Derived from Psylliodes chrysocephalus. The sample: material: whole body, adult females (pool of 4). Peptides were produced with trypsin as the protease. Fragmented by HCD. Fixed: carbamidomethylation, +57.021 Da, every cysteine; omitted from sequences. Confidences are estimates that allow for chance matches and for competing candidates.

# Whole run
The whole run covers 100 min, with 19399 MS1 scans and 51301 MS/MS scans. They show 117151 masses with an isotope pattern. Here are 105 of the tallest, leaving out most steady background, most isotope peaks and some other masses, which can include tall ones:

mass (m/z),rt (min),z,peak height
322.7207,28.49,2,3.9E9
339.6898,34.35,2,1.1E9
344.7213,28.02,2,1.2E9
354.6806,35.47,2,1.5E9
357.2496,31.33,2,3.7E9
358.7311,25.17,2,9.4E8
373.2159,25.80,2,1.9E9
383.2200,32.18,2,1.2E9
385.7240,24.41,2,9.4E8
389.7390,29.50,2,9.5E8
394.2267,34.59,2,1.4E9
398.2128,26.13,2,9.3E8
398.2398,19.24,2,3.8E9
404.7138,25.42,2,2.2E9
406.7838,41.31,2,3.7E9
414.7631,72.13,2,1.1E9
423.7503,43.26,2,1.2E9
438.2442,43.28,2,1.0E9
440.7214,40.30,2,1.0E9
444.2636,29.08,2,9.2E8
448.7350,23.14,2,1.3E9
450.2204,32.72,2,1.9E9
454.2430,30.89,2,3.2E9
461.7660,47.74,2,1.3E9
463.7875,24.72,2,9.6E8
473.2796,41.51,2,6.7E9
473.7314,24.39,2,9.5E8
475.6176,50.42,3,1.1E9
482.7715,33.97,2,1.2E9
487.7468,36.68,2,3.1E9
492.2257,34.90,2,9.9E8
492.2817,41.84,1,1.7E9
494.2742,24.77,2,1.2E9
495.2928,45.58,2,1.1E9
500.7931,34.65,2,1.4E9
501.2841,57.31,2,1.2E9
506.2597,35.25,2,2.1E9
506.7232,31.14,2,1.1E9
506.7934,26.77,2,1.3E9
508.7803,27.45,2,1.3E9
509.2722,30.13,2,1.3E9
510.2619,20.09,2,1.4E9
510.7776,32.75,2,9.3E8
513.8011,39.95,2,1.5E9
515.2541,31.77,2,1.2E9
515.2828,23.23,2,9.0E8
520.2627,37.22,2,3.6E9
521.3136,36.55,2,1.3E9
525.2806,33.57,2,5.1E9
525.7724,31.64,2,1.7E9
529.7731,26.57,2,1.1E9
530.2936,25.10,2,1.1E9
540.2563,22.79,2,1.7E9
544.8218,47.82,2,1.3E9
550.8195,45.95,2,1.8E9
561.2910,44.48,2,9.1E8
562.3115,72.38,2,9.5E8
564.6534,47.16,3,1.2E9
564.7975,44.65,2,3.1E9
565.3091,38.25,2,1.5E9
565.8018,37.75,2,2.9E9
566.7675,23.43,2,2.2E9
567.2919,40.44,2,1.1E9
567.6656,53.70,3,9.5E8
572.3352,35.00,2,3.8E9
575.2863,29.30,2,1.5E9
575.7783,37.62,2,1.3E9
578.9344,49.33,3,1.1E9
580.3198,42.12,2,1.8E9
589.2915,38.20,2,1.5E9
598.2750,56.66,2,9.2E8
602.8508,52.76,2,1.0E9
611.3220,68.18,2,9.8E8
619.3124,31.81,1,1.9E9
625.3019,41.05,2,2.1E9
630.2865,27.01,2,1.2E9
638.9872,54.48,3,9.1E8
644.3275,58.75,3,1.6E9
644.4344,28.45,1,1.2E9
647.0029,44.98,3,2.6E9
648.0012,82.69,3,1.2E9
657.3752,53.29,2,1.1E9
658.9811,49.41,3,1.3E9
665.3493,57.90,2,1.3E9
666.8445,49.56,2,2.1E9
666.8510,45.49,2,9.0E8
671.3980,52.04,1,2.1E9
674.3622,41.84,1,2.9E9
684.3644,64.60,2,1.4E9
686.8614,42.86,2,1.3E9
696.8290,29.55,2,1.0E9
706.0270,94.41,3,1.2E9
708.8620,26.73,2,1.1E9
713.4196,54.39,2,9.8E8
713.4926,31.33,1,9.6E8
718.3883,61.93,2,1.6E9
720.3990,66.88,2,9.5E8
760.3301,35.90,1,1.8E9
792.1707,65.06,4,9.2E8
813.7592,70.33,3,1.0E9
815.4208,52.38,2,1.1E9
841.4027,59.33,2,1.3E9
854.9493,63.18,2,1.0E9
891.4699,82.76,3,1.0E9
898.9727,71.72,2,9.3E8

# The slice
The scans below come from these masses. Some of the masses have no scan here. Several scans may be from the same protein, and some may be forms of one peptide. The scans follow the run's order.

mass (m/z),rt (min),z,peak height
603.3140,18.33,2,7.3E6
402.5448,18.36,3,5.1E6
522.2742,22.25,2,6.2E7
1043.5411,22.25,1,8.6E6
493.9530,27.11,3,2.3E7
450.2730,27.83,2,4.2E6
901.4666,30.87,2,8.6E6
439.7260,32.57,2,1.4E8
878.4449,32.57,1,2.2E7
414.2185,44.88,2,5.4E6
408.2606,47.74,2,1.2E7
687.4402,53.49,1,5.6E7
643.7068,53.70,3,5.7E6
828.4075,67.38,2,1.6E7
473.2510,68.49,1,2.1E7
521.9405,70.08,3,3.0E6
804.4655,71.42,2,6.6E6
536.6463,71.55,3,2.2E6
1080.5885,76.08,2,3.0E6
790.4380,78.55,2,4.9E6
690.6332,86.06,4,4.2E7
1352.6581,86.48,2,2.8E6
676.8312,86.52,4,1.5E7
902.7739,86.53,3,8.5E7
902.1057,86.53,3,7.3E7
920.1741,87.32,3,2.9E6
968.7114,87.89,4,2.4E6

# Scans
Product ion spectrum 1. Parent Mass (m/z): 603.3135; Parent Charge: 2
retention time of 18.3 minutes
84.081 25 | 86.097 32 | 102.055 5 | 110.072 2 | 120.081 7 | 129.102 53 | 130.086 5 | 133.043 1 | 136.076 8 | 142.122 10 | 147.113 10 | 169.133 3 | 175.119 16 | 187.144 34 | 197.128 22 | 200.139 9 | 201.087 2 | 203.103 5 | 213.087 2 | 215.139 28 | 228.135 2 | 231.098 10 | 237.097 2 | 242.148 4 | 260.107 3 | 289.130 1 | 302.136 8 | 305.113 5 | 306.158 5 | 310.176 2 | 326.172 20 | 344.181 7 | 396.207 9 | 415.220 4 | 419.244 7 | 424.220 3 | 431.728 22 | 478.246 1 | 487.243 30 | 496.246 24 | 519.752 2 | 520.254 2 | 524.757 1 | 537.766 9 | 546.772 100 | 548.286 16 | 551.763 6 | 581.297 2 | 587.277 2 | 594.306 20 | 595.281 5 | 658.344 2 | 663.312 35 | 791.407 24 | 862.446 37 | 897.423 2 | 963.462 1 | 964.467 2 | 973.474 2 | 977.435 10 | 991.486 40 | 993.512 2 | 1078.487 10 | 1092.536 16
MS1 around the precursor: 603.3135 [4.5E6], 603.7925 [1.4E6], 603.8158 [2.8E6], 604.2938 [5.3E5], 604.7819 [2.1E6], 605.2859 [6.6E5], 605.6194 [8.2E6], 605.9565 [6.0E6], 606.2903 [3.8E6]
Rank 1: ITEAKDELMR, confident
Peaks accounted for: 175.119 [y1], 306.158 [y2], 419.244 [y3], 548.286 [y4], 663.312 [y5], 791.407 [y6], 396.207 [y6++], 862.446 [y7], 431.728 [y7++], 991.486 [y8], 496.246 [y8++], 1092.536 [y9], 546.772 [y9++], 215.139 [b2], 344.181 [b3], 415.220 [b4], 658.344 [b6], 289.130 [y2-NH3], 973.474 [y8-H2O], 487.243 [y8-H2O++], 537.766 [y9-H2O++], 197.128 [b2-H2O], 326.172 [b3-H2O], 187.144 [a2], 594.306 [precursor-H2O++], 200.139 [internal-AK], 201.087 [internal-EA], 203.103 [internal-TE-CO], 213.087 [internal-TE-H2O], 231.098 [internal-TE], 302.136 [internal-TEA], 84.081 [Imm-K-NH3], 86.097 [Imm-L/I], 102.055 [Imm-E]

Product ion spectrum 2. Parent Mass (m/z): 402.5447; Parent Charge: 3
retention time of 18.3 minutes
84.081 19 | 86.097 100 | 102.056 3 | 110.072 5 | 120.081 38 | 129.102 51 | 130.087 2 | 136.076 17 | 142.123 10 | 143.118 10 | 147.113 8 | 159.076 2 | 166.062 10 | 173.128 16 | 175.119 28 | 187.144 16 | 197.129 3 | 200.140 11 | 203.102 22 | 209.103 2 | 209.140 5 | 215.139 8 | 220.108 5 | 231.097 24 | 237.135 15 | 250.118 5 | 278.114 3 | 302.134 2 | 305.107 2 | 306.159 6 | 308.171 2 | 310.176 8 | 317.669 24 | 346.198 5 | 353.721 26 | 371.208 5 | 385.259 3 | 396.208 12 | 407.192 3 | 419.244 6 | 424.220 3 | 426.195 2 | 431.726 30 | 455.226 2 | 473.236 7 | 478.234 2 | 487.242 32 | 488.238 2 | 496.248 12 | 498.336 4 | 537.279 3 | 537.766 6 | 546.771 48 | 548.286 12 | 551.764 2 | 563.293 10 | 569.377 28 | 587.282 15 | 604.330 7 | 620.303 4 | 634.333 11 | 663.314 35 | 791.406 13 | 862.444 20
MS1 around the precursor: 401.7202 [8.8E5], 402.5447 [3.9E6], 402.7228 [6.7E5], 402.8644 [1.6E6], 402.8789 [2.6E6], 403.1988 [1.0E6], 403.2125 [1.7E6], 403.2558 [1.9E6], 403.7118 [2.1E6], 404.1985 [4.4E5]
The same neutral mass as scan 1, at another charge and at about the same time. Shared peaks include that scan's y4, y5, y6, y6++, y7, y7++, y8++ and y9++.
Rank 1: ITEAKDELMR, confident
Peaks accounted for: 175.119 [y1], 306.159 [y2], 419.244 [y3], 548.286 [y4], 663.314 [y5], 791.406 [y6], 396.208 [y6++], 862.444 [y7], 431.726 [y7++], 496.248 [y8++], 546.771 [y9++], 215.139 [b2], 487.242 [y8-H2O++], 537.766 [y9-H2O++], 197.129 [b2-H2O], 187.144 [a2], 200.140 [internal-AK], 203.102 [internal-TE-CO], 231.097 [internal-TE], 302.134 [internal-TEA], 84.081 [Imm-K-NH3], 86.097 [Imm-L/I], 102.056 [Imm-E]
Another precursor seems to contribute: KTGEGFYNYK (3+, m/z 402.86): 147.113 [y1], 310.176 [y2], 424.220 [y3], 473.236 [b5], 587.282 [y4], 620.303 [b6]

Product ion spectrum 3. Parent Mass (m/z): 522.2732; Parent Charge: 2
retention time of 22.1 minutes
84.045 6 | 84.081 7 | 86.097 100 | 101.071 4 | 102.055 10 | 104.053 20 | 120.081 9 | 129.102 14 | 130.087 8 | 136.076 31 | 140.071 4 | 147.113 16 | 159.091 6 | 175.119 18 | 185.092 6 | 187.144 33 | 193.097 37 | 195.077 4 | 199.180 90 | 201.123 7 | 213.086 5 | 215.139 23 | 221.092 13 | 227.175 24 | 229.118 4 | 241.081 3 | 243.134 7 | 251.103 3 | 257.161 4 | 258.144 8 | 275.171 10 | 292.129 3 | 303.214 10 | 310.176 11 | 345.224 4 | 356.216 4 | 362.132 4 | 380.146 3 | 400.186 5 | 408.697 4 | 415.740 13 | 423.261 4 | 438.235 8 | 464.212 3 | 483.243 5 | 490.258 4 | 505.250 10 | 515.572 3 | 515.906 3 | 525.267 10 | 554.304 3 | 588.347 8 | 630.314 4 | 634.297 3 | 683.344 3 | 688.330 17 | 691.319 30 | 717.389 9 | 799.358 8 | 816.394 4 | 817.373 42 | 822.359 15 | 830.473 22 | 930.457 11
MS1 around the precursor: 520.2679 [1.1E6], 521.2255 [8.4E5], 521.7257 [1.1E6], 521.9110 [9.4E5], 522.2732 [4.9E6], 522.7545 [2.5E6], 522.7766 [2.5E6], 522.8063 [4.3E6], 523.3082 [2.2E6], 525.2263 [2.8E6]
Rank 1: IIEYSYQK, confident
Peaks accounted for: 147.113 [y1], 275.171 [y2], 438.235 [y3], 525.267 [y4], 688.330 [y5], 817.373 [y6], 930.457 [y7], 227.175 [b2], 356.216 [b3], 129.102 [y1-H2O], 130.087 [y1-NH3], 257.161 [y2-H2O], 258.144 [y2-NH3], 799.358 [y6-H2O], 400.186 [y6-H2O++], 199.180 [a2], 215.139 [internal-IE-CO], 243.134 [internal-IE], 251.103 [internal-YS], 292.129 [internal-YQ], 362.132 [internal-EYS-H2O], 380.146 [internal-EYS], 84.045 [Imm-E-H2O], 84.081 [Imm-K-NH3], 86.097 [Imm-L/I], 101.071 [Imm-Q], 102.055 [Imm-E], 136.076 [Imm-Y]
Another precursor seems to contribute: GYMGECGLR (2+, m/z 521.73): 175.119 [y1], 221.092 [b2], 345.224 [y3], 634.297 [y5], 691.319 [y6], 822.359 [y7]

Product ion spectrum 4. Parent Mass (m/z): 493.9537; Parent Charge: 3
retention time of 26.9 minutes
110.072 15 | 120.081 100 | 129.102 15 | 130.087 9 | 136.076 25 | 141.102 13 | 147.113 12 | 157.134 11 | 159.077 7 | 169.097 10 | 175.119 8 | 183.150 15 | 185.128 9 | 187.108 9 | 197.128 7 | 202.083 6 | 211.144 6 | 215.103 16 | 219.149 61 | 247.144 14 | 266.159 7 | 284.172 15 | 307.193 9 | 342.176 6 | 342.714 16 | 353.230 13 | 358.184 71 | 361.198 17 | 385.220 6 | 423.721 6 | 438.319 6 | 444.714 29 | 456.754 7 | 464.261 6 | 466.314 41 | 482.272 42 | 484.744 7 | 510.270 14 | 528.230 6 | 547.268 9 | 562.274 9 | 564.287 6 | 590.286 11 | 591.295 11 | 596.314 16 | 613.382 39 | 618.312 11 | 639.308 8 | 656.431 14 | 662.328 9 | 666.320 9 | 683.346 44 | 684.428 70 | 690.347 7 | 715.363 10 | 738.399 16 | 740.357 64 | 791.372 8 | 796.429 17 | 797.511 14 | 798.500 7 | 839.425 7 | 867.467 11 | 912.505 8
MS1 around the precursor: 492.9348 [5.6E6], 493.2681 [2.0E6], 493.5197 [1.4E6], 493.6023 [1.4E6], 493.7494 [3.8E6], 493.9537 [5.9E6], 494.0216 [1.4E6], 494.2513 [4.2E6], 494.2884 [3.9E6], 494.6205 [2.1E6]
Rank 1: RPVIFALSNPTHK, confident
Peaks accounted for: 147.113 [y1], 284.172 [y2], 385.220 [y3], 482.272 [y4], 596.314 [y5], 683.346 [y6], 342.176 [y6++], 796.429 [y7], 867.467 [y8], 353.230 [b3], 466.314 [b4], 613.382 [b5], 307.193 [b5++], 342.714 [b6++], 797.511 [b7], 129.102 [y1-H2O], 130.087 [y1-NH3], 266.159 [y2-H2O], 464.261 [y4-H2O], 666.320 [y6-NH3], 438.319 [a4], 157.134 [internal-AL-CO], 185.128 [internal-AL], 197.128 [internal-PV], 202.083 [internal-SN], 110.072 [Imm-H], 120.081 [Imm-F]
Another precursor seems to contribute: FVTETFSR (2+, m/z 493.75): 175.119 [y1], 247.144 [b2], 510.270 [y4], 639.308 [y5], 740.357 [y6], 839.425 [y7]

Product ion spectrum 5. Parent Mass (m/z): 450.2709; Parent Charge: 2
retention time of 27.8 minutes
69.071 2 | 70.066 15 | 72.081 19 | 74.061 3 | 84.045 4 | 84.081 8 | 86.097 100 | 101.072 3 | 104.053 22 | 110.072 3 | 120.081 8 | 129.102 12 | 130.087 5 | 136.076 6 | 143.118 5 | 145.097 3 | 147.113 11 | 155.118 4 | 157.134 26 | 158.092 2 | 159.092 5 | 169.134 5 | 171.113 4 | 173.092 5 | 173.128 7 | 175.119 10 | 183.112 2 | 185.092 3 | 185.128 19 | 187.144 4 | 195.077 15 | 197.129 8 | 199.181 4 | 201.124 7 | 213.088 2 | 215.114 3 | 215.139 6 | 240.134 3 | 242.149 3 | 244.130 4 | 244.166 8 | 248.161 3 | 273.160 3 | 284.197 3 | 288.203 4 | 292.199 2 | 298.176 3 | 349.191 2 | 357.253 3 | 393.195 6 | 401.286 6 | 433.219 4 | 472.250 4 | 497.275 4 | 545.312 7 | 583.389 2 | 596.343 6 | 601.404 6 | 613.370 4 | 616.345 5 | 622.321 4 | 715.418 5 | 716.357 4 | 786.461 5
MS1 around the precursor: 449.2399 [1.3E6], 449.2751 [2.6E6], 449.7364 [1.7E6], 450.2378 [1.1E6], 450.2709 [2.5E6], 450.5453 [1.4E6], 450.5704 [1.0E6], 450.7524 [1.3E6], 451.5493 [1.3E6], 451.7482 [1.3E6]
Rank 1: IAVAPVMAK, confident
Peaks accounted for: 147.113 [y1], 349.191 [y3], 545.312 [y5], 273.160 [y5++], 616.345 [y6], 715.418 [y7], 786.461 [y8], 185.128 [b2], 284.197 [b3], 129.102 [y1-H2O], 130.087 [y1-NH3], 201.124 [y2-NH3], 157.134 [a2], 143.118 [internal-AV-CO], 169.134 [internal-PV-CO], 171.113 [internal-AV], 197.129 [internal-PV], 242.149 [internal-AVA], 70.066 [Imm-P], 72.081 [Imm-V], 84.081 [Imm-K-NH3], 86.097 [Imm-L/I], 104.053 [Imm-M]

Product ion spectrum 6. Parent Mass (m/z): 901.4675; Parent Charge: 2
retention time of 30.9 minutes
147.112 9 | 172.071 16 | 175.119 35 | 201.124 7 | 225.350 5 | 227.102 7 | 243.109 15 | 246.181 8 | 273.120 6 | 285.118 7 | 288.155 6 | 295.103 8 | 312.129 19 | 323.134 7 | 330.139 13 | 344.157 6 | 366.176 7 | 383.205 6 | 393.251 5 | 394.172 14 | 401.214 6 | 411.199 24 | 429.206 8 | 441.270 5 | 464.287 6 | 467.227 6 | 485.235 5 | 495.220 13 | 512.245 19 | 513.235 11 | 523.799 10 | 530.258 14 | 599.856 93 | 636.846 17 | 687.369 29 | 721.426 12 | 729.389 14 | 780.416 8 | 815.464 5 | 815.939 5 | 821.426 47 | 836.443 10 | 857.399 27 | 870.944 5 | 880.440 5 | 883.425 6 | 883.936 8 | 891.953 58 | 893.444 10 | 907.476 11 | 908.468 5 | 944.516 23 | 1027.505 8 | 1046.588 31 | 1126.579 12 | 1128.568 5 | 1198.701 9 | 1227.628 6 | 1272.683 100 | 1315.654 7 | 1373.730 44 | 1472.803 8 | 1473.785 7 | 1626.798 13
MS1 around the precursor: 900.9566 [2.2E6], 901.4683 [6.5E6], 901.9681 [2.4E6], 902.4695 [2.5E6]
Rank 1: GNASVTPEPIDKEAFVK, confident
Peaks accounted for: 147.112 [y1], 246.181 [y2], 393.251 [y3], 464.287 [y4], 721.426 [y6], 836.443 [y7], 1046.588 [y9], 523.799 [y9++], 1272.683 [y11], 636.846 [y11++], 1373.730 [y12], 687.369 [y12++], 1472.803 [y13], 780.416 [y14++], 815.939 [y15++], 172.071 [b2], 243.109 [b3], 330.139 [b4], 429.206 [b5], 530.258 [b6], 312.129 [b4-H2O], 411.199 [b5-H2O], 512.245 [b6-H2O], 513.235 [b6-NH3], 401.214 [a5], 201.124 [internal-VT], 227.102 [internal-PE], 273.120 [internal-NAS], 288.155 [internal-SVT]

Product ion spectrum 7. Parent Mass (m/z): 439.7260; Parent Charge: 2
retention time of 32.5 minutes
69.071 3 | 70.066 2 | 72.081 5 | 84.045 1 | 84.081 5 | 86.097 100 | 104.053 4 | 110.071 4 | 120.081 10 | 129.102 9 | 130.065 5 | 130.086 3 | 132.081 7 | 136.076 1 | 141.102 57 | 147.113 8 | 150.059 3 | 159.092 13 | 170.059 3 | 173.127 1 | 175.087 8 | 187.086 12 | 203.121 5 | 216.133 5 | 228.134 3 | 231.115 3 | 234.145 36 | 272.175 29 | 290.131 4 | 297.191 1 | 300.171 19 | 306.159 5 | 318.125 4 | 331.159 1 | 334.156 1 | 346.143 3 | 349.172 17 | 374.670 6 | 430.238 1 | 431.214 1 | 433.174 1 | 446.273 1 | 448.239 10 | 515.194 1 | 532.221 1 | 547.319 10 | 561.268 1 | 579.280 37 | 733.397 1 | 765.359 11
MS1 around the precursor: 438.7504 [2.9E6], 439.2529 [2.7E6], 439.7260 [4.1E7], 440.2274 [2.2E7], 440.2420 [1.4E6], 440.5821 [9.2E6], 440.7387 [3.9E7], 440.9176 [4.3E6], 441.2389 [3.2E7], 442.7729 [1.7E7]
Rank 1: IWMVDSK, confident
Peaks accounted for: 147.113 [y1], 234.145 [y2], 349.172 [y3], 448.239 [y4], 579.280 [y5], 765.359 [y6], 300.171 [b2], 431.214 [b3], 129.102 [y1-H2O], 130.086 [y1-NH3], 216.133 [y2-H2O], 331.159 [y3-H2O], 561.268 [y5-H2O], 374.670 [y6-NH3++], 272.175 [a2], 203.121 [internal-MV-CO], 231.115 [internal-MV], 290.131 [internal-WM-CO], 318.125 [internal-WM], 346.143 [internal-MVD], 433.174 [internal-MVDS], 532.221 [internal-WMVD], 72.081 [Imm-V], 84.081 [Imm-K-NH3], 86.097 [Imm-L/I], 104.053 [Imm-M], 159.092 [Imm-W]

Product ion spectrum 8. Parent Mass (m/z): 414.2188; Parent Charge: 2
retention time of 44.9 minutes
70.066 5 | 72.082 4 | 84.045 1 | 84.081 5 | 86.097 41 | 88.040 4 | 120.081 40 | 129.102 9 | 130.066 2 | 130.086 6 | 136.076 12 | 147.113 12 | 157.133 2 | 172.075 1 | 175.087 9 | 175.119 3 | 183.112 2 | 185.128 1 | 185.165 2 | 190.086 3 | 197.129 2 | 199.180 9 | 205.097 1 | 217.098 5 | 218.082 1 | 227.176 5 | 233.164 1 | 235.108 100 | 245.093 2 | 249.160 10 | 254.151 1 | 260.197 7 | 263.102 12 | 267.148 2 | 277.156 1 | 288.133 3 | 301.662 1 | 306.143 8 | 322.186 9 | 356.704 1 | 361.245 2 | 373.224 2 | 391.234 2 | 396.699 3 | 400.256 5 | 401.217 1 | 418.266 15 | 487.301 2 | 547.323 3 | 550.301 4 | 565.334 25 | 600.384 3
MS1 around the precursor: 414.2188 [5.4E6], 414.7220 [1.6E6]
Rank 1: DFFGTIK, confident
Peaks accounted for: 147.113 [y1], 260.197 [y2], 361.245 [y3], 418.266 [y4], 565.334 [y5], 356.704 [y6++], 263.102 [b2], 129.102 [y1-H2O], 130.086 [y1-NH3], 400.256 [y4-H2O], 547.323 [y5-H2O], 245.093 [b2-H2O], 88.040 [a1], 235.108 [a2], 205.097 [internal-FG], 288.133 [internal-FGT-H2O], 306.143 [internal-FGT], 84.081 [Imm-K-NH3], 86.097 [Imm-L/I], 120.081 [Imm-F]

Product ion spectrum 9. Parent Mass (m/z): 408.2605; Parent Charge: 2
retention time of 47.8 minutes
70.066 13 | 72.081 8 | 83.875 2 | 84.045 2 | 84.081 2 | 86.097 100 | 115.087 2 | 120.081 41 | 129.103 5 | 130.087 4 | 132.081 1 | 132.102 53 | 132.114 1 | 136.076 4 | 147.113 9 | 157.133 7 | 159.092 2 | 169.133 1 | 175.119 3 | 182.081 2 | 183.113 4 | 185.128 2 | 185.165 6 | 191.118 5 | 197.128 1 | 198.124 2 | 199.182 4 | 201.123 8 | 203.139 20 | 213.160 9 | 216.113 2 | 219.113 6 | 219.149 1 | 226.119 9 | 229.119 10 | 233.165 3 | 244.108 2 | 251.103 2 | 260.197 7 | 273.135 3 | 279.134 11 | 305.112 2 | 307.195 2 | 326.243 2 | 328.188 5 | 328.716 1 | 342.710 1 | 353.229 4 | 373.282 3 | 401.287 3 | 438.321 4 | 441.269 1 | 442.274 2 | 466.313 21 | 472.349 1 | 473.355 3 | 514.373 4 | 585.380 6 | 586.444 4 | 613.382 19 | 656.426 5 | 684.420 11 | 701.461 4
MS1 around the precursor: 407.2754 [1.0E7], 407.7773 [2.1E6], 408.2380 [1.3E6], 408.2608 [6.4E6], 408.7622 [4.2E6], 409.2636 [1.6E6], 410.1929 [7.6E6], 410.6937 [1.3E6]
Relative to scan 4, this peptide measures about 664.33 Da lighter. Shared peaks include that scan's b3, b4, b5, b5++ and b6++. Moved by the same mass: scan 4's y7 to 132.102 (y1 here), y8 to 203.139 (y2 here).
Rank 1: RPVIFAL, likely
Peaks accounted for: 132.102 [y1], 203.139 [y2], 353.229 [b3], 466.313 [b4], 613.382 [b5], 307.195 [b5++], 684.420 [b6], 342.710 [b6++], 185.128 [y2-H2O], 438.321 [a4], 656.426 [a6], 169.133 [internal-PV-CO], 185.165 [internal-VI-CO], 191.118 [internal-FA-CO], 197.128 [internal-PV], 213.160 [internal-VI], 219.113 [internal-FA], 70.066 [Imm-P], 72.081 [Imm-V], 86.097 [Imm-L/I], 120.081 [Imm-F]

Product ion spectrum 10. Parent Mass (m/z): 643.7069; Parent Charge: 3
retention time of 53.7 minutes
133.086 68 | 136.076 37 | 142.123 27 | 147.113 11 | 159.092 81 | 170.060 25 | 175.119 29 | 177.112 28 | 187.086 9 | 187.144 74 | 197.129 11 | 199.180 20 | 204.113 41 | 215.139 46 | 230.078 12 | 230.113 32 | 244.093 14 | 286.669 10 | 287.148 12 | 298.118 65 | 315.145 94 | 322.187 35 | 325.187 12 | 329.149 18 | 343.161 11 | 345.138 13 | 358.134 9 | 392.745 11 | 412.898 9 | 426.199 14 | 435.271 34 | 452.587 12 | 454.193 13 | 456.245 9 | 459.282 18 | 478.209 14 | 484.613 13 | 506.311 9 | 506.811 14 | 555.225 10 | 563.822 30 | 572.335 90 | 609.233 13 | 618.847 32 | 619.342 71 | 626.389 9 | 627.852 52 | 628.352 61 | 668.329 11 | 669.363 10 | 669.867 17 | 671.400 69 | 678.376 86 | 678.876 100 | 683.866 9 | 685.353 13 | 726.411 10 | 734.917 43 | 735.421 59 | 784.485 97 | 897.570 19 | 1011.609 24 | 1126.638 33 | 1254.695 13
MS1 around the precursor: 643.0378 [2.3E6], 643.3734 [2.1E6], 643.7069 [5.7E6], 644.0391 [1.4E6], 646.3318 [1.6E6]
Rank 1: no confident match

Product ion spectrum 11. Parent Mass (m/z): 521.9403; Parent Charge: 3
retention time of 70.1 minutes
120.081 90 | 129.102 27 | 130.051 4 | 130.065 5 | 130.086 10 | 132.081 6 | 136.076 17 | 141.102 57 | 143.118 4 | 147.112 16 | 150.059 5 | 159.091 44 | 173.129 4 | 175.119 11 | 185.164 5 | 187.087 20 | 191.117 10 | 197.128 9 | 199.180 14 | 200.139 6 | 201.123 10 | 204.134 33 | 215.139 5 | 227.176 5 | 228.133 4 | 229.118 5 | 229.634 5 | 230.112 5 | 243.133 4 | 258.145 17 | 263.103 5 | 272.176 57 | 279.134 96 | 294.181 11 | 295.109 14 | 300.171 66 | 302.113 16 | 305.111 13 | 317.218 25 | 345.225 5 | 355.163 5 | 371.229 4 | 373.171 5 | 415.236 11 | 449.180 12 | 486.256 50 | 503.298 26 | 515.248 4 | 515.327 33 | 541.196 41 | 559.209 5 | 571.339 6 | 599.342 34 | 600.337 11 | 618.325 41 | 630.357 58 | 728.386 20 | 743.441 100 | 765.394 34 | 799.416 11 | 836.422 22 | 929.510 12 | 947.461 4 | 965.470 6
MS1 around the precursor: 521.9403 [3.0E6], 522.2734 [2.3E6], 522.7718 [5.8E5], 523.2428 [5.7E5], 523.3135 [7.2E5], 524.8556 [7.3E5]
Rank 1: KEDILEAFDWIGK, confident
Peaks accounted for: 147.112 [y1], 204.134 [y2], 317.218 [y3], 503.298 [y4], 618.325 [y5], 765.394 [y6], 836.422 [y7], 965.470 [y8], 258.145 [b2], 373.171 [b3], 187.087 [b3++], 486.256 [b4], 599.342 [b5], 300.171 [b5++], 728.386 [b6], 799.416 [b7], 129.102 [y1-H2O], 130.086 [y1-NH3], 947.461 [y8-H2O], 355.163 [b3-H2O], 199.180 [internal-IL-CO], 201.123 [internal-DI-CO], 215.139 [internal-LE-CO], 227.176 [internal-IL], 229.118 [internal-DI], 243.133 [internal-LE], 263.103 [internal-FD], 302.113 [internal-DW], 449.180 [internal-FDW], 120.081 [Imm-F], 159.091 [Imm-W]

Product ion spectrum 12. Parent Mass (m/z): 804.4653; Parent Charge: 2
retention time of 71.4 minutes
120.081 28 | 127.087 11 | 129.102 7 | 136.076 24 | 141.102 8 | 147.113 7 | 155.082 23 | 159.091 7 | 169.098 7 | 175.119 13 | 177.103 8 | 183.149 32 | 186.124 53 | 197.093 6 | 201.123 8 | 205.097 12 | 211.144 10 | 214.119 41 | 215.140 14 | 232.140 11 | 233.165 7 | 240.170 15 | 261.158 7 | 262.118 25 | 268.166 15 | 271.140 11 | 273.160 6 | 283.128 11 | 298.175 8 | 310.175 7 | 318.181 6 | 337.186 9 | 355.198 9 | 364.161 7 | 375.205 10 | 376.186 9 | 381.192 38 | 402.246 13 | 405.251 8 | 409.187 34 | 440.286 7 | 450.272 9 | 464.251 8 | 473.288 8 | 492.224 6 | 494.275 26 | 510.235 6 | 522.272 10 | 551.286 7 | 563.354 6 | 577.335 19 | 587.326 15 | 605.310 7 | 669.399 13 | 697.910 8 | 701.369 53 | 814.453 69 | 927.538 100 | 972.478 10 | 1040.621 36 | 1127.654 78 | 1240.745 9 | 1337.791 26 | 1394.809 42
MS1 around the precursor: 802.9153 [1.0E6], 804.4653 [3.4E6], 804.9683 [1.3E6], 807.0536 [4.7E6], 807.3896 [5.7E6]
Rank 1: NVGPISILINNAGLGR, confident
Peaks accounted for: 175.119 [y1], 232.140 [y2], 402.246 [y4], 473.288 [y5], 587.326 [y6], 701.369 [y7], 814.453 [y8], 927.538 [y9], 1040.621 [y10], 1127.654 [y11], 1240.745 [y12], 1337.791 [y13], 669.399 [y13++], 1394.809 [y14], 697.910 [y14++], 214.119 [b2], 271.140 [b3], 197.093 [b2-NH3], 464.251 [b5-NH3], 551.286 [b6-NH3], 186.124 [a2], 127.087 [internal-GP-CO], 155.082 [internal-GP], 183.149 [internal-PI-CO], 201.123 [internal-IS], 211.144 [internal-PI], 268.166 [internal-GPI], 298.175 [internal-PIS], 355.198 [internal-GPIS]

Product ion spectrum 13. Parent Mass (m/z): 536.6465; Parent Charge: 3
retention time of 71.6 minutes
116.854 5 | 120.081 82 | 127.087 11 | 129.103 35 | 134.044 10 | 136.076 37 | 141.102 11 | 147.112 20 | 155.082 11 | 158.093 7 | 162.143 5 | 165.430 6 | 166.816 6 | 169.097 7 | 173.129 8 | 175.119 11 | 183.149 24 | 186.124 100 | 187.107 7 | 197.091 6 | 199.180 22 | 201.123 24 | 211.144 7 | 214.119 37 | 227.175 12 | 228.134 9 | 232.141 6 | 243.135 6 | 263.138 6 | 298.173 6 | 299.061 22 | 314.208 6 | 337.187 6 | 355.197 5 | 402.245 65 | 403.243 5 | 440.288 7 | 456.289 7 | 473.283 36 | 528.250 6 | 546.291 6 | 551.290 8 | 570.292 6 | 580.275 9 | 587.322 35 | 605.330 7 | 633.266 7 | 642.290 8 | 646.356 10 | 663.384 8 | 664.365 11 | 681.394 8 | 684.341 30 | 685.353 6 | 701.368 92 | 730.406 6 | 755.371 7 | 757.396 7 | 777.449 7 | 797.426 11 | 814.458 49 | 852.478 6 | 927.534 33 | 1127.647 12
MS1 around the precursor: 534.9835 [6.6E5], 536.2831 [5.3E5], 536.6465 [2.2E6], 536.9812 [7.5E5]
Same neutral mass as scan 12, at another charge and at about the same time. Recurring here: scan 12's y2, y4, y5, y6, y7, y8, y9 and y11.
Rank 1: NVGPISILINNAGLGR, confident
Peaks accounted for: 175.119 [y1], 232.141 [y2], 402.245 [y4], 473.283 [y5], 587.322 [y6], 701.368 [y7], 814.458 [y8], 927.534 [y9], 1127.647 [y11], 214.119 [b2], 681.394 [b7], 158.093 [y1-NH3], 570.292 [y6-NH3], 684.341 [y7-NH3], 797.426 [y8-NH3], 197.091 [b2-NH3], 551.290 [b6-NH3], 663.384 [b7-H2O], 664.365 [b7-NH3], 777.449 [b8-NH3], 186.124 [a2], 127.087 [internal-GP-CO], 155.082 [internal-GP], 173.129 [internal-IS-CO], 183.149 [internal-PI-CO], 199.180 [internal-IL-CO], 201.123 [internal-IS], 211.144 [internal-PI], 227.175 [internal-IL], 228.134 [internal-IN], 298.173 [internal-PIS], 314.208 [internal-ISI], 355.197 [internal-GPIS]

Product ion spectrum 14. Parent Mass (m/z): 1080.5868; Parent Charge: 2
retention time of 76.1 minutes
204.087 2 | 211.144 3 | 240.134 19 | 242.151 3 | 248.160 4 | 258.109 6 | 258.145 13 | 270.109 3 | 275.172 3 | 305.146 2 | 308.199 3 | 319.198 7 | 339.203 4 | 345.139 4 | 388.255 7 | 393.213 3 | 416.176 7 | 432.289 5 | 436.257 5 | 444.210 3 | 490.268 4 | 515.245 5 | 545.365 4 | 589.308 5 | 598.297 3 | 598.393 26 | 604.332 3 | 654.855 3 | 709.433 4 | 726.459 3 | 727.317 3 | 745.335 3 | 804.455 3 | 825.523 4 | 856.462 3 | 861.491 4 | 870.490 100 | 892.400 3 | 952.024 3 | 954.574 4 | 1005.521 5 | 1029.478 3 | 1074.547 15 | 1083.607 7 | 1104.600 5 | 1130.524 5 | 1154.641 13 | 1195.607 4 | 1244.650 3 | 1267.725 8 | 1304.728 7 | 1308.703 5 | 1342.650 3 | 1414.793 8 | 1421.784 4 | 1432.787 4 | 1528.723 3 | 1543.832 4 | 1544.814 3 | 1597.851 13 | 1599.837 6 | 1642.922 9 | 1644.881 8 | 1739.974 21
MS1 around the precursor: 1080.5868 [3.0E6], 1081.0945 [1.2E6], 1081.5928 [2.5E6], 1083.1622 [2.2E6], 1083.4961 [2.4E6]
Rank 1: GSIYPPLQSIVNCSVIIATK, confident
Peaks accounted for: 248.160 [y2], 319.198 [y3], 545.365 [y5], 1104.600 [y10], 1304.728 [y12], 1432.787 [y13], 1642.922 [y15], 1739.974 [y16], 870.490 [y16++], 952.024 [y17++], 258.145 [b3], 856.462 [b8], 861.491 [y16-H2O++], 240.134 [b3-H2O], 211.144 [internal-PL], 242.151 [internal-LQ], 308.199 [internal-PPL], 339.203 [internal-PLQ], 436.257 [internal-PPLQ]

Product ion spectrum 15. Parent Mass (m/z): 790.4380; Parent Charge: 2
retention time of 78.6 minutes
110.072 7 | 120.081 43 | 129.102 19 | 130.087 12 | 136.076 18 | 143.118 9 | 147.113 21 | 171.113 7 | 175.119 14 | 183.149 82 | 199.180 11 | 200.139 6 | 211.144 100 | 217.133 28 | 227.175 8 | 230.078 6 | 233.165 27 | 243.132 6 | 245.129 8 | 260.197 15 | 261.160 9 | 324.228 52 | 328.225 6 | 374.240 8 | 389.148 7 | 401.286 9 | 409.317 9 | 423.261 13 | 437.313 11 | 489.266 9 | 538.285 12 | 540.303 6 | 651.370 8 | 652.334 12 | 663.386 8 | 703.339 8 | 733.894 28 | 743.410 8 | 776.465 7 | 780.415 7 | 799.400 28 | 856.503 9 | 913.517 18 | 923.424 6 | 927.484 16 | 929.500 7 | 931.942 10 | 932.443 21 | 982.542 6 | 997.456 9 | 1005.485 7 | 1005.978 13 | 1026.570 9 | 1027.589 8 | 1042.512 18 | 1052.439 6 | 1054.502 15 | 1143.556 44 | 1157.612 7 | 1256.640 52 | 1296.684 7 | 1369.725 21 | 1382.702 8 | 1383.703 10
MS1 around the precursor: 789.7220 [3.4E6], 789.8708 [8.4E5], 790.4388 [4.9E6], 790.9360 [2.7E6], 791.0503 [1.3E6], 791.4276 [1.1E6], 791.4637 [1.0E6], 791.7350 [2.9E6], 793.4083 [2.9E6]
Rank 1: LPILTDFEIDYIK, confident
Peaks accounted for: 147.113 [y1], 260.197 [y2], 423.261 [y3], 538.285 [y4], 651.370 [y5], 780.415 [y6], 927.484 [y7], 1042.512 [y8], 1143.556 [y9], 1256.640 [y10], 1369.725 [y11], 733.894 [y12++], 211.144 [b2], 324.228 [b3], 437.313 [b4], 929.500 [b8], 1157.612 [b10], 129.102 [y1-H2O], 130.087 [y1-NH3], 183.149 [a2], 409.317 [a4], 199.180 [internal-IL-CO], 227.175 [internal-IL], 243.132 [internal-EI], 328.225 [internal-ILT], 540.303 [internal-PILTD], 120.081 [Imm-F], 136.076 [Imm-Y]

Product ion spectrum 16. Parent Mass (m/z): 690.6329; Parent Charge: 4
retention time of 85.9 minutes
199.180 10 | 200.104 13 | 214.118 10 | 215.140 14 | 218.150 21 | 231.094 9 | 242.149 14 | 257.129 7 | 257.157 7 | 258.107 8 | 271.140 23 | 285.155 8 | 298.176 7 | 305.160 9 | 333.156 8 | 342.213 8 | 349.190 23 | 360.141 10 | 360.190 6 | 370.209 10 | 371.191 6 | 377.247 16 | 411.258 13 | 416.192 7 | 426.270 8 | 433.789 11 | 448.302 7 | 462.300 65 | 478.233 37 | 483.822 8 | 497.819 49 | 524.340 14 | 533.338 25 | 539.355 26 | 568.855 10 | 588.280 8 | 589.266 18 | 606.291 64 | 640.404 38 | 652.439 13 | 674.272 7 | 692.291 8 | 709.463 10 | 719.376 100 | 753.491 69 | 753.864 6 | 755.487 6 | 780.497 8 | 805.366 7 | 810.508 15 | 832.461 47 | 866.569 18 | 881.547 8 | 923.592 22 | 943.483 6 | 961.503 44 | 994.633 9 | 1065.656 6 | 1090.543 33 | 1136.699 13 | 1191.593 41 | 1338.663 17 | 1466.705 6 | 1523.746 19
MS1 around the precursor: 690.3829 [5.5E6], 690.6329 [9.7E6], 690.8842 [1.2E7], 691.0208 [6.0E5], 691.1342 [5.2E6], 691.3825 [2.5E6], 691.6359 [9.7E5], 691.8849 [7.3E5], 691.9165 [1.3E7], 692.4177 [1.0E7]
Rank 1: TIKPSILIGAAAVGGAFTEEIIQEMAK isolated at M+1, confident
Peaks accounted for: 218.150 [y2], 349.190 [y3], 478.233 [y4], 606.291 [y5], 719.376 [y6], 360.190 [y6++], 832.461 [y7], 961.503 [y8], 1090.543 [y9], 1191.593 [y10], 1338.663 [y11], 1523.746 [y14], 215.140 [b2], 640.404 [b6], 753.491 [b7], 377.247 [b7++], 866.569 [b8], 433.789 [b8++], 923.592 [b9], 462.300 [b9++], 994.633 [b10], 497.819 [b10++], 533.338 [b11++], 1136.699 [b12], 568.855 [b12++], 588.280 [y5-H2O], 589.266 [y5-NH3], 943.483 [y8-H2O], 753.864 [y14-NH3++], 200.104 [internal-GAA], 214.118 [internal-AAA], 242.149 [internal-IQ], 258.107 [internal-QE], 271.140 [internal-GAAA], 285.155 [internal-AVGG], 298.176 [internal-PSI], 333.156 [internal-GGAF], 360.141 [internal-TEE], 371.191 [internal-IQE], 411.258 [internal-PSIL], 426.270 [internal-IKPS]

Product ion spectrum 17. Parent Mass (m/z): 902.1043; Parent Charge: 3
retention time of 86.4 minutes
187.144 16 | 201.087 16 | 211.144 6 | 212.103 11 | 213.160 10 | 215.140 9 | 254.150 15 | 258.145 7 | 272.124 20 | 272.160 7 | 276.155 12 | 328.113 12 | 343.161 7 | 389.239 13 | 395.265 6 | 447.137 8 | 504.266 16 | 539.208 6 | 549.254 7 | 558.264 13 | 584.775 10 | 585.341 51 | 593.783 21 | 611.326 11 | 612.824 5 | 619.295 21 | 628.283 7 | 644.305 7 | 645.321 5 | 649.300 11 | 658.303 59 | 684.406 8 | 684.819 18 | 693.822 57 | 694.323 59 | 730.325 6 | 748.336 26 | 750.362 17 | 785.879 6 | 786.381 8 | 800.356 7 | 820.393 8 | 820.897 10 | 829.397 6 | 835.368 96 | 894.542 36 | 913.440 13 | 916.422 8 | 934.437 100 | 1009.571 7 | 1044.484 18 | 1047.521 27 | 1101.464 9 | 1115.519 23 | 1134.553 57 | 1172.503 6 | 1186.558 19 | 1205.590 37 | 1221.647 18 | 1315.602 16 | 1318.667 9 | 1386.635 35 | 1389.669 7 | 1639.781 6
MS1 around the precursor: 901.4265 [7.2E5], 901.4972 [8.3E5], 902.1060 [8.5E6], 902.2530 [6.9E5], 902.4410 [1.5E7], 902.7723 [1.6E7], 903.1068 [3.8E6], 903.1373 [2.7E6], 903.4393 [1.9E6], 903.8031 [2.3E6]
Rank 1: TIGEDHFLMAAEALASLVSEDDLEK, confident
Peaks accounted for: 276.155 [y2], 389.239 [y3], 504.266 [y4], 619.295 [y5], 748.336 [y6], 835.368 [y7], 934.437 [y8], 1047.521 [y9], 1134.553 [y10], 1205.590 [y11], 1318.667 [y12], 215.140 [b2], 272.160 [b3], 800.356 [b7], 913.440 [b8], 1044.484 [b9], 1115.519 [b10], 558.264 [b10++], 1186.558 [b11], 593.783 [b11++], 1315.602 [b12], 658.303 [b12++], 1386.635 [b13], 693.822 [b13++], 750.362 [b14++], 785.879 [b15++], 829.397 [b16++], 258.145 [y2-H2O], 730.325 [y6-H2O], 916.422 [y8-H2O], 254.150 [b3-H2O], 549.254 [b10-H2O++], 584.775 [b11-H2O++], 649.300 [b12-H2O++], 684.819 [b13-H2O++], 1639.781 [b16-H2O], 820.393 [b16-H2O++], 187.144 [a2], 201.087 [internal-AE], 213.160 [internal-LV], 272.124 [internal-AAE], 343.161 [internal-AAEA], 447.137 [internal-SEDD], 694.323 [b13++ isotope], 786.381 [b15++ isotope], 820.897 [b16-H2O++ isotope]

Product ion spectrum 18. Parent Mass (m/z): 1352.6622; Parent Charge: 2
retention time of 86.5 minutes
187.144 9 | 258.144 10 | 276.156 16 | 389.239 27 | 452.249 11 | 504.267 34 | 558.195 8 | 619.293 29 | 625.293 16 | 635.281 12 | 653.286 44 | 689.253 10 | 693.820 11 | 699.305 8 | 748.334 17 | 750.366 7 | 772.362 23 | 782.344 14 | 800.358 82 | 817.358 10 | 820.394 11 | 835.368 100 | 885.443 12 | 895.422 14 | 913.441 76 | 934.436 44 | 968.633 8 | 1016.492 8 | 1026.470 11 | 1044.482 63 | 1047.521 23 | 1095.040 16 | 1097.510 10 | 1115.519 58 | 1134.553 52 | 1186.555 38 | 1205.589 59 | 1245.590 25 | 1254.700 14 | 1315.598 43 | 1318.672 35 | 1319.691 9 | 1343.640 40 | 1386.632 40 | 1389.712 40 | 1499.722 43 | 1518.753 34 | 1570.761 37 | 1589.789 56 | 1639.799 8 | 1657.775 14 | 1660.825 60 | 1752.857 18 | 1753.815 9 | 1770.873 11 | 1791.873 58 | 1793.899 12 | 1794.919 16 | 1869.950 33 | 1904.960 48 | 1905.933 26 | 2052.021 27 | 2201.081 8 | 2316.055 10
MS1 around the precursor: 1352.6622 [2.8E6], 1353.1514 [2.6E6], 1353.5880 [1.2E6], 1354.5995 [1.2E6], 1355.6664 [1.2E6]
Same neutral mass as scan 17, in a different charge state and at about the same time. The peaks in common include that scan's y5, y6, y7, y8, y9, y10, y11 and y12.
Rank 1: TIGEDHFLMAAEALASLVSEDDLEK, confident
Peaks accounted for: 276.156 [y2], 389.239 [y3], 504.267 [y4], 619.293 [y5], 748.334 [y6], 835.368 [y7], 934.436 [y8], 1047.521 [y9], 1134.553 [y10], 1205.589 [y11], 1318.672 [y12], 1389.712 [y13], 1518.753 [y14], 1589.789 [y15], 1660.825 [y16], 1791.873 [y17], 1904.960 [y18], 2052.021 [y19], 1095.040 [y20++], 1245.590 [y23++], 653.286 [b6], 800.358 [b7], 913.441 [b8], 1044.482 [b9], 1115.519 [b10], 1186.555 [b11], 1315.598 [b12], 1386.632 [b13], 693.820 [b13++], 1499.722 [b14], 750.366 [b14++], 1570.761 [b15], 1657.775 [b16], 1770.873 [b17], 1869.950 [b18], 2316.055 [b22], 258.144 [y2-H2O], 817.358 [y7-H2O], 635.281 [b6-H2O], 782.344 [b7-H2O], 1026.470 [b9-H2O], 1097.510 [b10-H2O], 820.394 [b16-H2O++], 1752.857 [b17-H2O], 187.144 [a2], 625.293 [a6], 772.362 [a7], 885.443 [a8], 1016.492 [a9], 1343.640 [precursor-H2O++]

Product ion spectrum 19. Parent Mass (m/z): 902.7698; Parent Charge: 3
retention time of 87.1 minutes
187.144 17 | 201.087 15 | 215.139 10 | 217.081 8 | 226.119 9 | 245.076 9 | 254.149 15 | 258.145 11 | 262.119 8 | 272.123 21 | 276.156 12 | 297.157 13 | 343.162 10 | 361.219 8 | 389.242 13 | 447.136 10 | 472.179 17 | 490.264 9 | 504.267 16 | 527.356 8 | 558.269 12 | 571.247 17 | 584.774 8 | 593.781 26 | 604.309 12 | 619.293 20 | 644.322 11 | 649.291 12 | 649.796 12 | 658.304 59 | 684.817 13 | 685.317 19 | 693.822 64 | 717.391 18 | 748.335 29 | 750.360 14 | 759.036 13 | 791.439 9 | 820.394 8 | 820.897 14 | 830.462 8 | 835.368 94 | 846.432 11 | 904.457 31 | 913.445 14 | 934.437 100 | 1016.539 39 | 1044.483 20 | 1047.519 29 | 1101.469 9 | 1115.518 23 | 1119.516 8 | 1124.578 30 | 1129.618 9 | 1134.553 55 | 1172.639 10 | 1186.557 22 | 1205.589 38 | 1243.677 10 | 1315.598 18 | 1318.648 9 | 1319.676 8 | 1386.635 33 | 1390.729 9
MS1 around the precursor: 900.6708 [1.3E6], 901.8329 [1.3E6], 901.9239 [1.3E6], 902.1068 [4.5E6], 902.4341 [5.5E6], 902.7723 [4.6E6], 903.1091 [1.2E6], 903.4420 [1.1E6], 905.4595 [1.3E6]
Rank 1: TIGEDHFLMAAEALASLVSEDDLEK isolated at M+2, confident
Peaks accounted for: 276.156 [y2], 389.242 [y3], 504.267 [y4], 619.293 [y5], 748.335 [y6], 835.368 [y7], 934.437 [y8], 1047.519 [y9], 1134.553 [y10], 1205.589 [y11], 215.139 [b2], 913.445 [b8], 1044.483 [b9], 1115.518 [b10], 1186.557 [b11], 593.781 [b11++], 1315.598 [b12], 658.304 [b12++], 1386.635 [b13], 693.822 [b13++], 750.360 [b14++], 258.145 [y2-H2O], 254.149 [b3-H2O], 584.774 [b11-H2O++], 684.817 [b13-H2O++], 820.394 [b16-H2O++], 187.144 [a2], 201.087 [internal-AE], 217.081 [internal-SE], 245.076 [internal-ED], 272.123 [internal-AAE], 343.162 [internal-AAEA], 447.136 [internal-SEDD], 685.317 [b13-H2O++ isotope], 820.897 [b16-H2O++ isotope]

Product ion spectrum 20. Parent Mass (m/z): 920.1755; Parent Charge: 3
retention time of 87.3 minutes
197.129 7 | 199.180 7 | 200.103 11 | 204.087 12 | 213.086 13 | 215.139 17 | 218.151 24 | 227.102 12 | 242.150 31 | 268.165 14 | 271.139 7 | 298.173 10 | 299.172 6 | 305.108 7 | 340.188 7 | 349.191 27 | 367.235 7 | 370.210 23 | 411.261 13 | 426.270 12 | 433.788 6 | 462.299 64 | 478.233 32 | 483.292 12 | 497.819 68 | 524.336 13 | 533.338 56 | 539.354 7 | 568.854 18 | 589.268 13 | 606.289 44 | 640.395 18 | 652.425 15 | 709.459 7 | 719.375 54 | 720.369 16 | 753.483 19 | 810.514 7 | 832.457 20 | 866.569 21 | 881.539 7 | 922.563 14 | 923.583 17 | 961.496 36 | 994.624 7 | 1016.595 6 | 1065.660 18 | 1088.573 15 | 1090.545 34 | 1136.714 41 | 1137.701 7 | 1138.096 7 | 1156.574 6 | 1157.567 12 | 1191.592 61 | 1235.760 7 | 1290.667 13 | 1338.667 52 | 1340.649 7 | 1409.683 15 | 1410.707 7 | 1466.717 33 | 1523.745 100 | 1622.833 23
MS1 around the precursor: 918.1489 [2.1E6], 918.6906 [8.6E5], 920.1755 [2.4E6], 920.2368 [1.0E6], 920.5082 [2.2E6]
Rank 1: TIKPSILIGAAAVGGAFTEEIIQEMAK, confident
Peaks accounted for: 218.151 [y2], 349.191 [y3], 478.233 [y4], 606.289 [y5], 719.375 [y6], 832.457 [y7], 961.496 [y8], 1090.545 [y9], 1191.592 [y10], 1338.667 [y11], 1409.683 [y12], 1466.717 [y13], 1523.745 [y14], 1622.833 [y15], 215.139 [b2], 640.395 [b6], 753.483 [b7], 866.569 [b8], 433.788 [b8++], 923.583 [b9], 462.299 [b9++], 994.624 [b10], 497.819 [b10++], 1065.660 [b11], 533.338 [b11++], 1136.714 [b12], 568.854 [b12++], 1235.760 [b13], 589.268 [y5-NH3], 197.129 [b2-H2O], 524.336 [b11-H2O++], 200.103 [internal-GAA], 242.150 [internal-IQ], 271.139 [internal-GAAA], 298.173 [internal-PSI], 299.172 [internal-AAVG], 411.261 [internal-PSIL], 426.270 [internal-IKPS]

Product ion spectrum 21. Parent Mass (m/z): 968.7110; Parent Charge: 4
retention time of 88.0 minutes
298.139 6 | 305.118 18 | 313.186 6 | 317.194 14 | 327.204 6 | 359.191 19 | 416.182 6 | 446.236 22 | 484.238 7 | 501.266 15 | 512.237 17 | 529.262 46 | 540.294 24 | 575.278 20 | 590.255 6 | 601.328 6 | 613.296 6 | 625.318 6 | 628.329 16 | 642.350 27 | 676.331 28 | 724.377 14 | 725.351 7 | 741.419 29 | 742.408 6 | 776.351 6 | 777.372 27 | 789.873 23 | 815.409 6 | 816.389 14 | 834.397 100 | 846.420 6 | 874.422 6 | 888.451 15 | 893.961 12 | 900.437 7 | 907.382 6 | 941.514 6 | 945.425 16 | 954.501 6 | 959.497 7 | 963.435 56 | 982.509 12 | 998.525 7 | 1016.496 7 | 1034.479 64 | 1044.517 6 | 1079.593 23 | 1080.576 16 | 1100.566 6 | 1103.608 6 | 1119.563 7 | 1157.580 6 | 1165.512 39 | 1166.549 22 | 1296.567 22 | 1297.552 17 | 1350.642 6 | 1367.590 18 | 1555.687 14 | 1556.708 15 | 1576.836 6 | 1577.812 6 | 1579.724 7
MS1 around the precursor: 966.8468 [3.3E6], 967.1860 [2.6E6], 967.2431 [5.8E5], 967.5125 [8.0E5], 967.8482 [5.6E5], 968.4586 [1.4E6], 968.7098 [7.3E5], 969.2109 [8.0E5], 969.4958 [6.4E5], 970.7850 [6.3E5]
Rank 1: LSDNVIVFQGAGEANLGIAQLCTMAMMAEGTTEEAAR isolated at M+2, likely / LSDNVIVFQGAGEAN(deam)LGIAQLCTMAMMAEGTTEEAAR isolated at M+1, unlikely
A deamidated peptide is hard to tell from a heavier isotope of the unmodified one.
Peaks accounted for (top candidate): 317.194 [y3], 446.236 [y4], 575.278 [y5], 676.331 [y6], 777.372 [y7], 834.397 [y8], 963.435 [y9], 1034.479 [y10], 1165.512 [y11], 1296.567 [y12], 1367.590 [y13], 529.262 [b5], 642.350 [b6], 741.419 [b7], 816.389 [y8-H2O], 945.425 [y9-H2O], 1556.708 [y30-NH3++], 298.139 [b3-H2O], 512.237 [b5-NH3], 625.318 [b6-NH3], 724.377 [b7-NH3], 998.525 [b9-H2O], 501.266 [a5], 313.186 [internal-IAQ], 327.204 [internal-NVI], 416.182 [internal-SDNV]

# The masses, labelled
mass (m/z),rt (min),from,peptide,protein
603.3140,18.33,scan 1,ITEAKDELMR,ADP-ribosylation factor (A0A9P0D5L2)
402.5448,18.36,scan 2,ITEAKDELMR,ADP-ribosylation factor (A0A9P0D5L2)
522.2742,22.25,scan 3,IIEYSYQK,Malic enzyme (A0A9P0CJJ4)
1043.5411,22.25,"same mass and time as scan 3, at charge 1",IIEYSYQK,Malic enzyme (A0A9P0CJJ4)
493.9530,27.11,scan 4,RPVIFALSNPTHK,Malic enzyme (A0A9P0CJJ4)
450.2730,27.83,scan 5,IAVAPVMAK,Uncharacterized protein (A0A9P0D805)
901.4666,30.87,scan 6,GNASVTPEPIDKEAFVK,Malic enzyme (A0A9P0CJJ4)
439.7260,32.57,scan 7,IWMVDSK,Malic enzyme (A0A9P0CJJ4)
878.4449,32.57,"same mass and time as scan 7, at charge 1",IWMVDSK,Malic enzyme (A0A9P0CJJ4)
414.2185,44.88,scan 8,DFFGTIK,Uncharacterized protein (A0A9P0D805)
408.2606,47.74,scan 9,RPVIFAL (uncertain),"Malic enzyme (A0A9P0CJJ4), if the peptide is right"
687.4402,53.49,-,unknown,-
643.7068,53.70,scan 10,unknown,-
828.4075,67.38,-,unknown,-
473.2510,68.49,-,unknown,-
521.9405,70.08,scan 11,KEDILEAFDWIGK,Farnesol dehydrogenase (A0A9P0D4U3)
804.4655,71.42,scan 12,NVGPISILINNAGLGR,Farnesol dehydrogenase (A0A9P0D4U3)
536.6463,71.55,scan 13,NVGPISILINNAGLGR,Farnesol dehydrogenase (A0A9P0D4U3)
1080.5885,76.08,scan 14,GSIYPPLQSIVNCSVIIATK,Malic enzyme (A0A9P0CJJ4)
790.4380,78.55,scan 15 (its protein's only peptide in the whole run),LPILTDFEIDYIK,beta-glucosidase (A0A9P0CDX3) (rests on one peptide)
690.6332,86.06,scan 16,TIKPSILIGAAAVGGAFTEEIIQEMAK isolated at M+1,Malic enzyme (A0A9P0CJJ4)
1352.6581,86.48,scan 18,TIGEDHFLMAAEALASLVSEDDLEK,Malic enzyme (A0A9P0CJJ4)
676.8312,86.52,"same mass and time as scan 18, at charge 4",TIGEDHFLMAAEALASLVSEDDLEK,Malic enzyme (A0A9P0CJJ4)
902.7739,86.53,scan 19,TIGEDHFLMAAEALASLVSEDDLEK isolated at M+2,Malic enzyme (A0A9P0CJJ4)
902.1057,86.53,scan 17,TIGEDHFLMAAEALASLVSEDDLEK,Malic enzyme (A0A9P0CJJ4)
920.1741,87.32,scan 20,TIKPSILIGAAAVGGAFTEEIIQEMAK,Malic enzyme (A0A9P0CJJ4)
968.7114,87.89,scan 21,LSDNVIVFQGAGEANLGIAQLCTMAMMAEGTTEEAAR isolated at M+2 (uncertain),Malic enzyme (A0A9P0CJJ4)

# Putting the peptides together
- Scans 3, 4, 6, 7, 14, 16, 17, 18, 19, 20 and 21: 8 peptides of Malic enzyme (PSYICH_LOCUS2304, A0A9P0CJJ4). These scans cover residues 362-398, 401-407, 442-468, 472-484 and 543-612 of its 633 residues. Scan 9 may belong here too.
- Scans 5 and 8: 2 peptides of Uncharacterized protein (PSYICH_LOCUS13660, A0A9P0D805). These scans cover residues 85-93 and 676-682 of its 900 residues.
- Scans 11, 12 and 13: 2 peptides of Farnesol dehydrogenase (PSYICH_LOCUS12288, A0A9P0D4U3). These scans cover residues 67-95 of its 252 residues.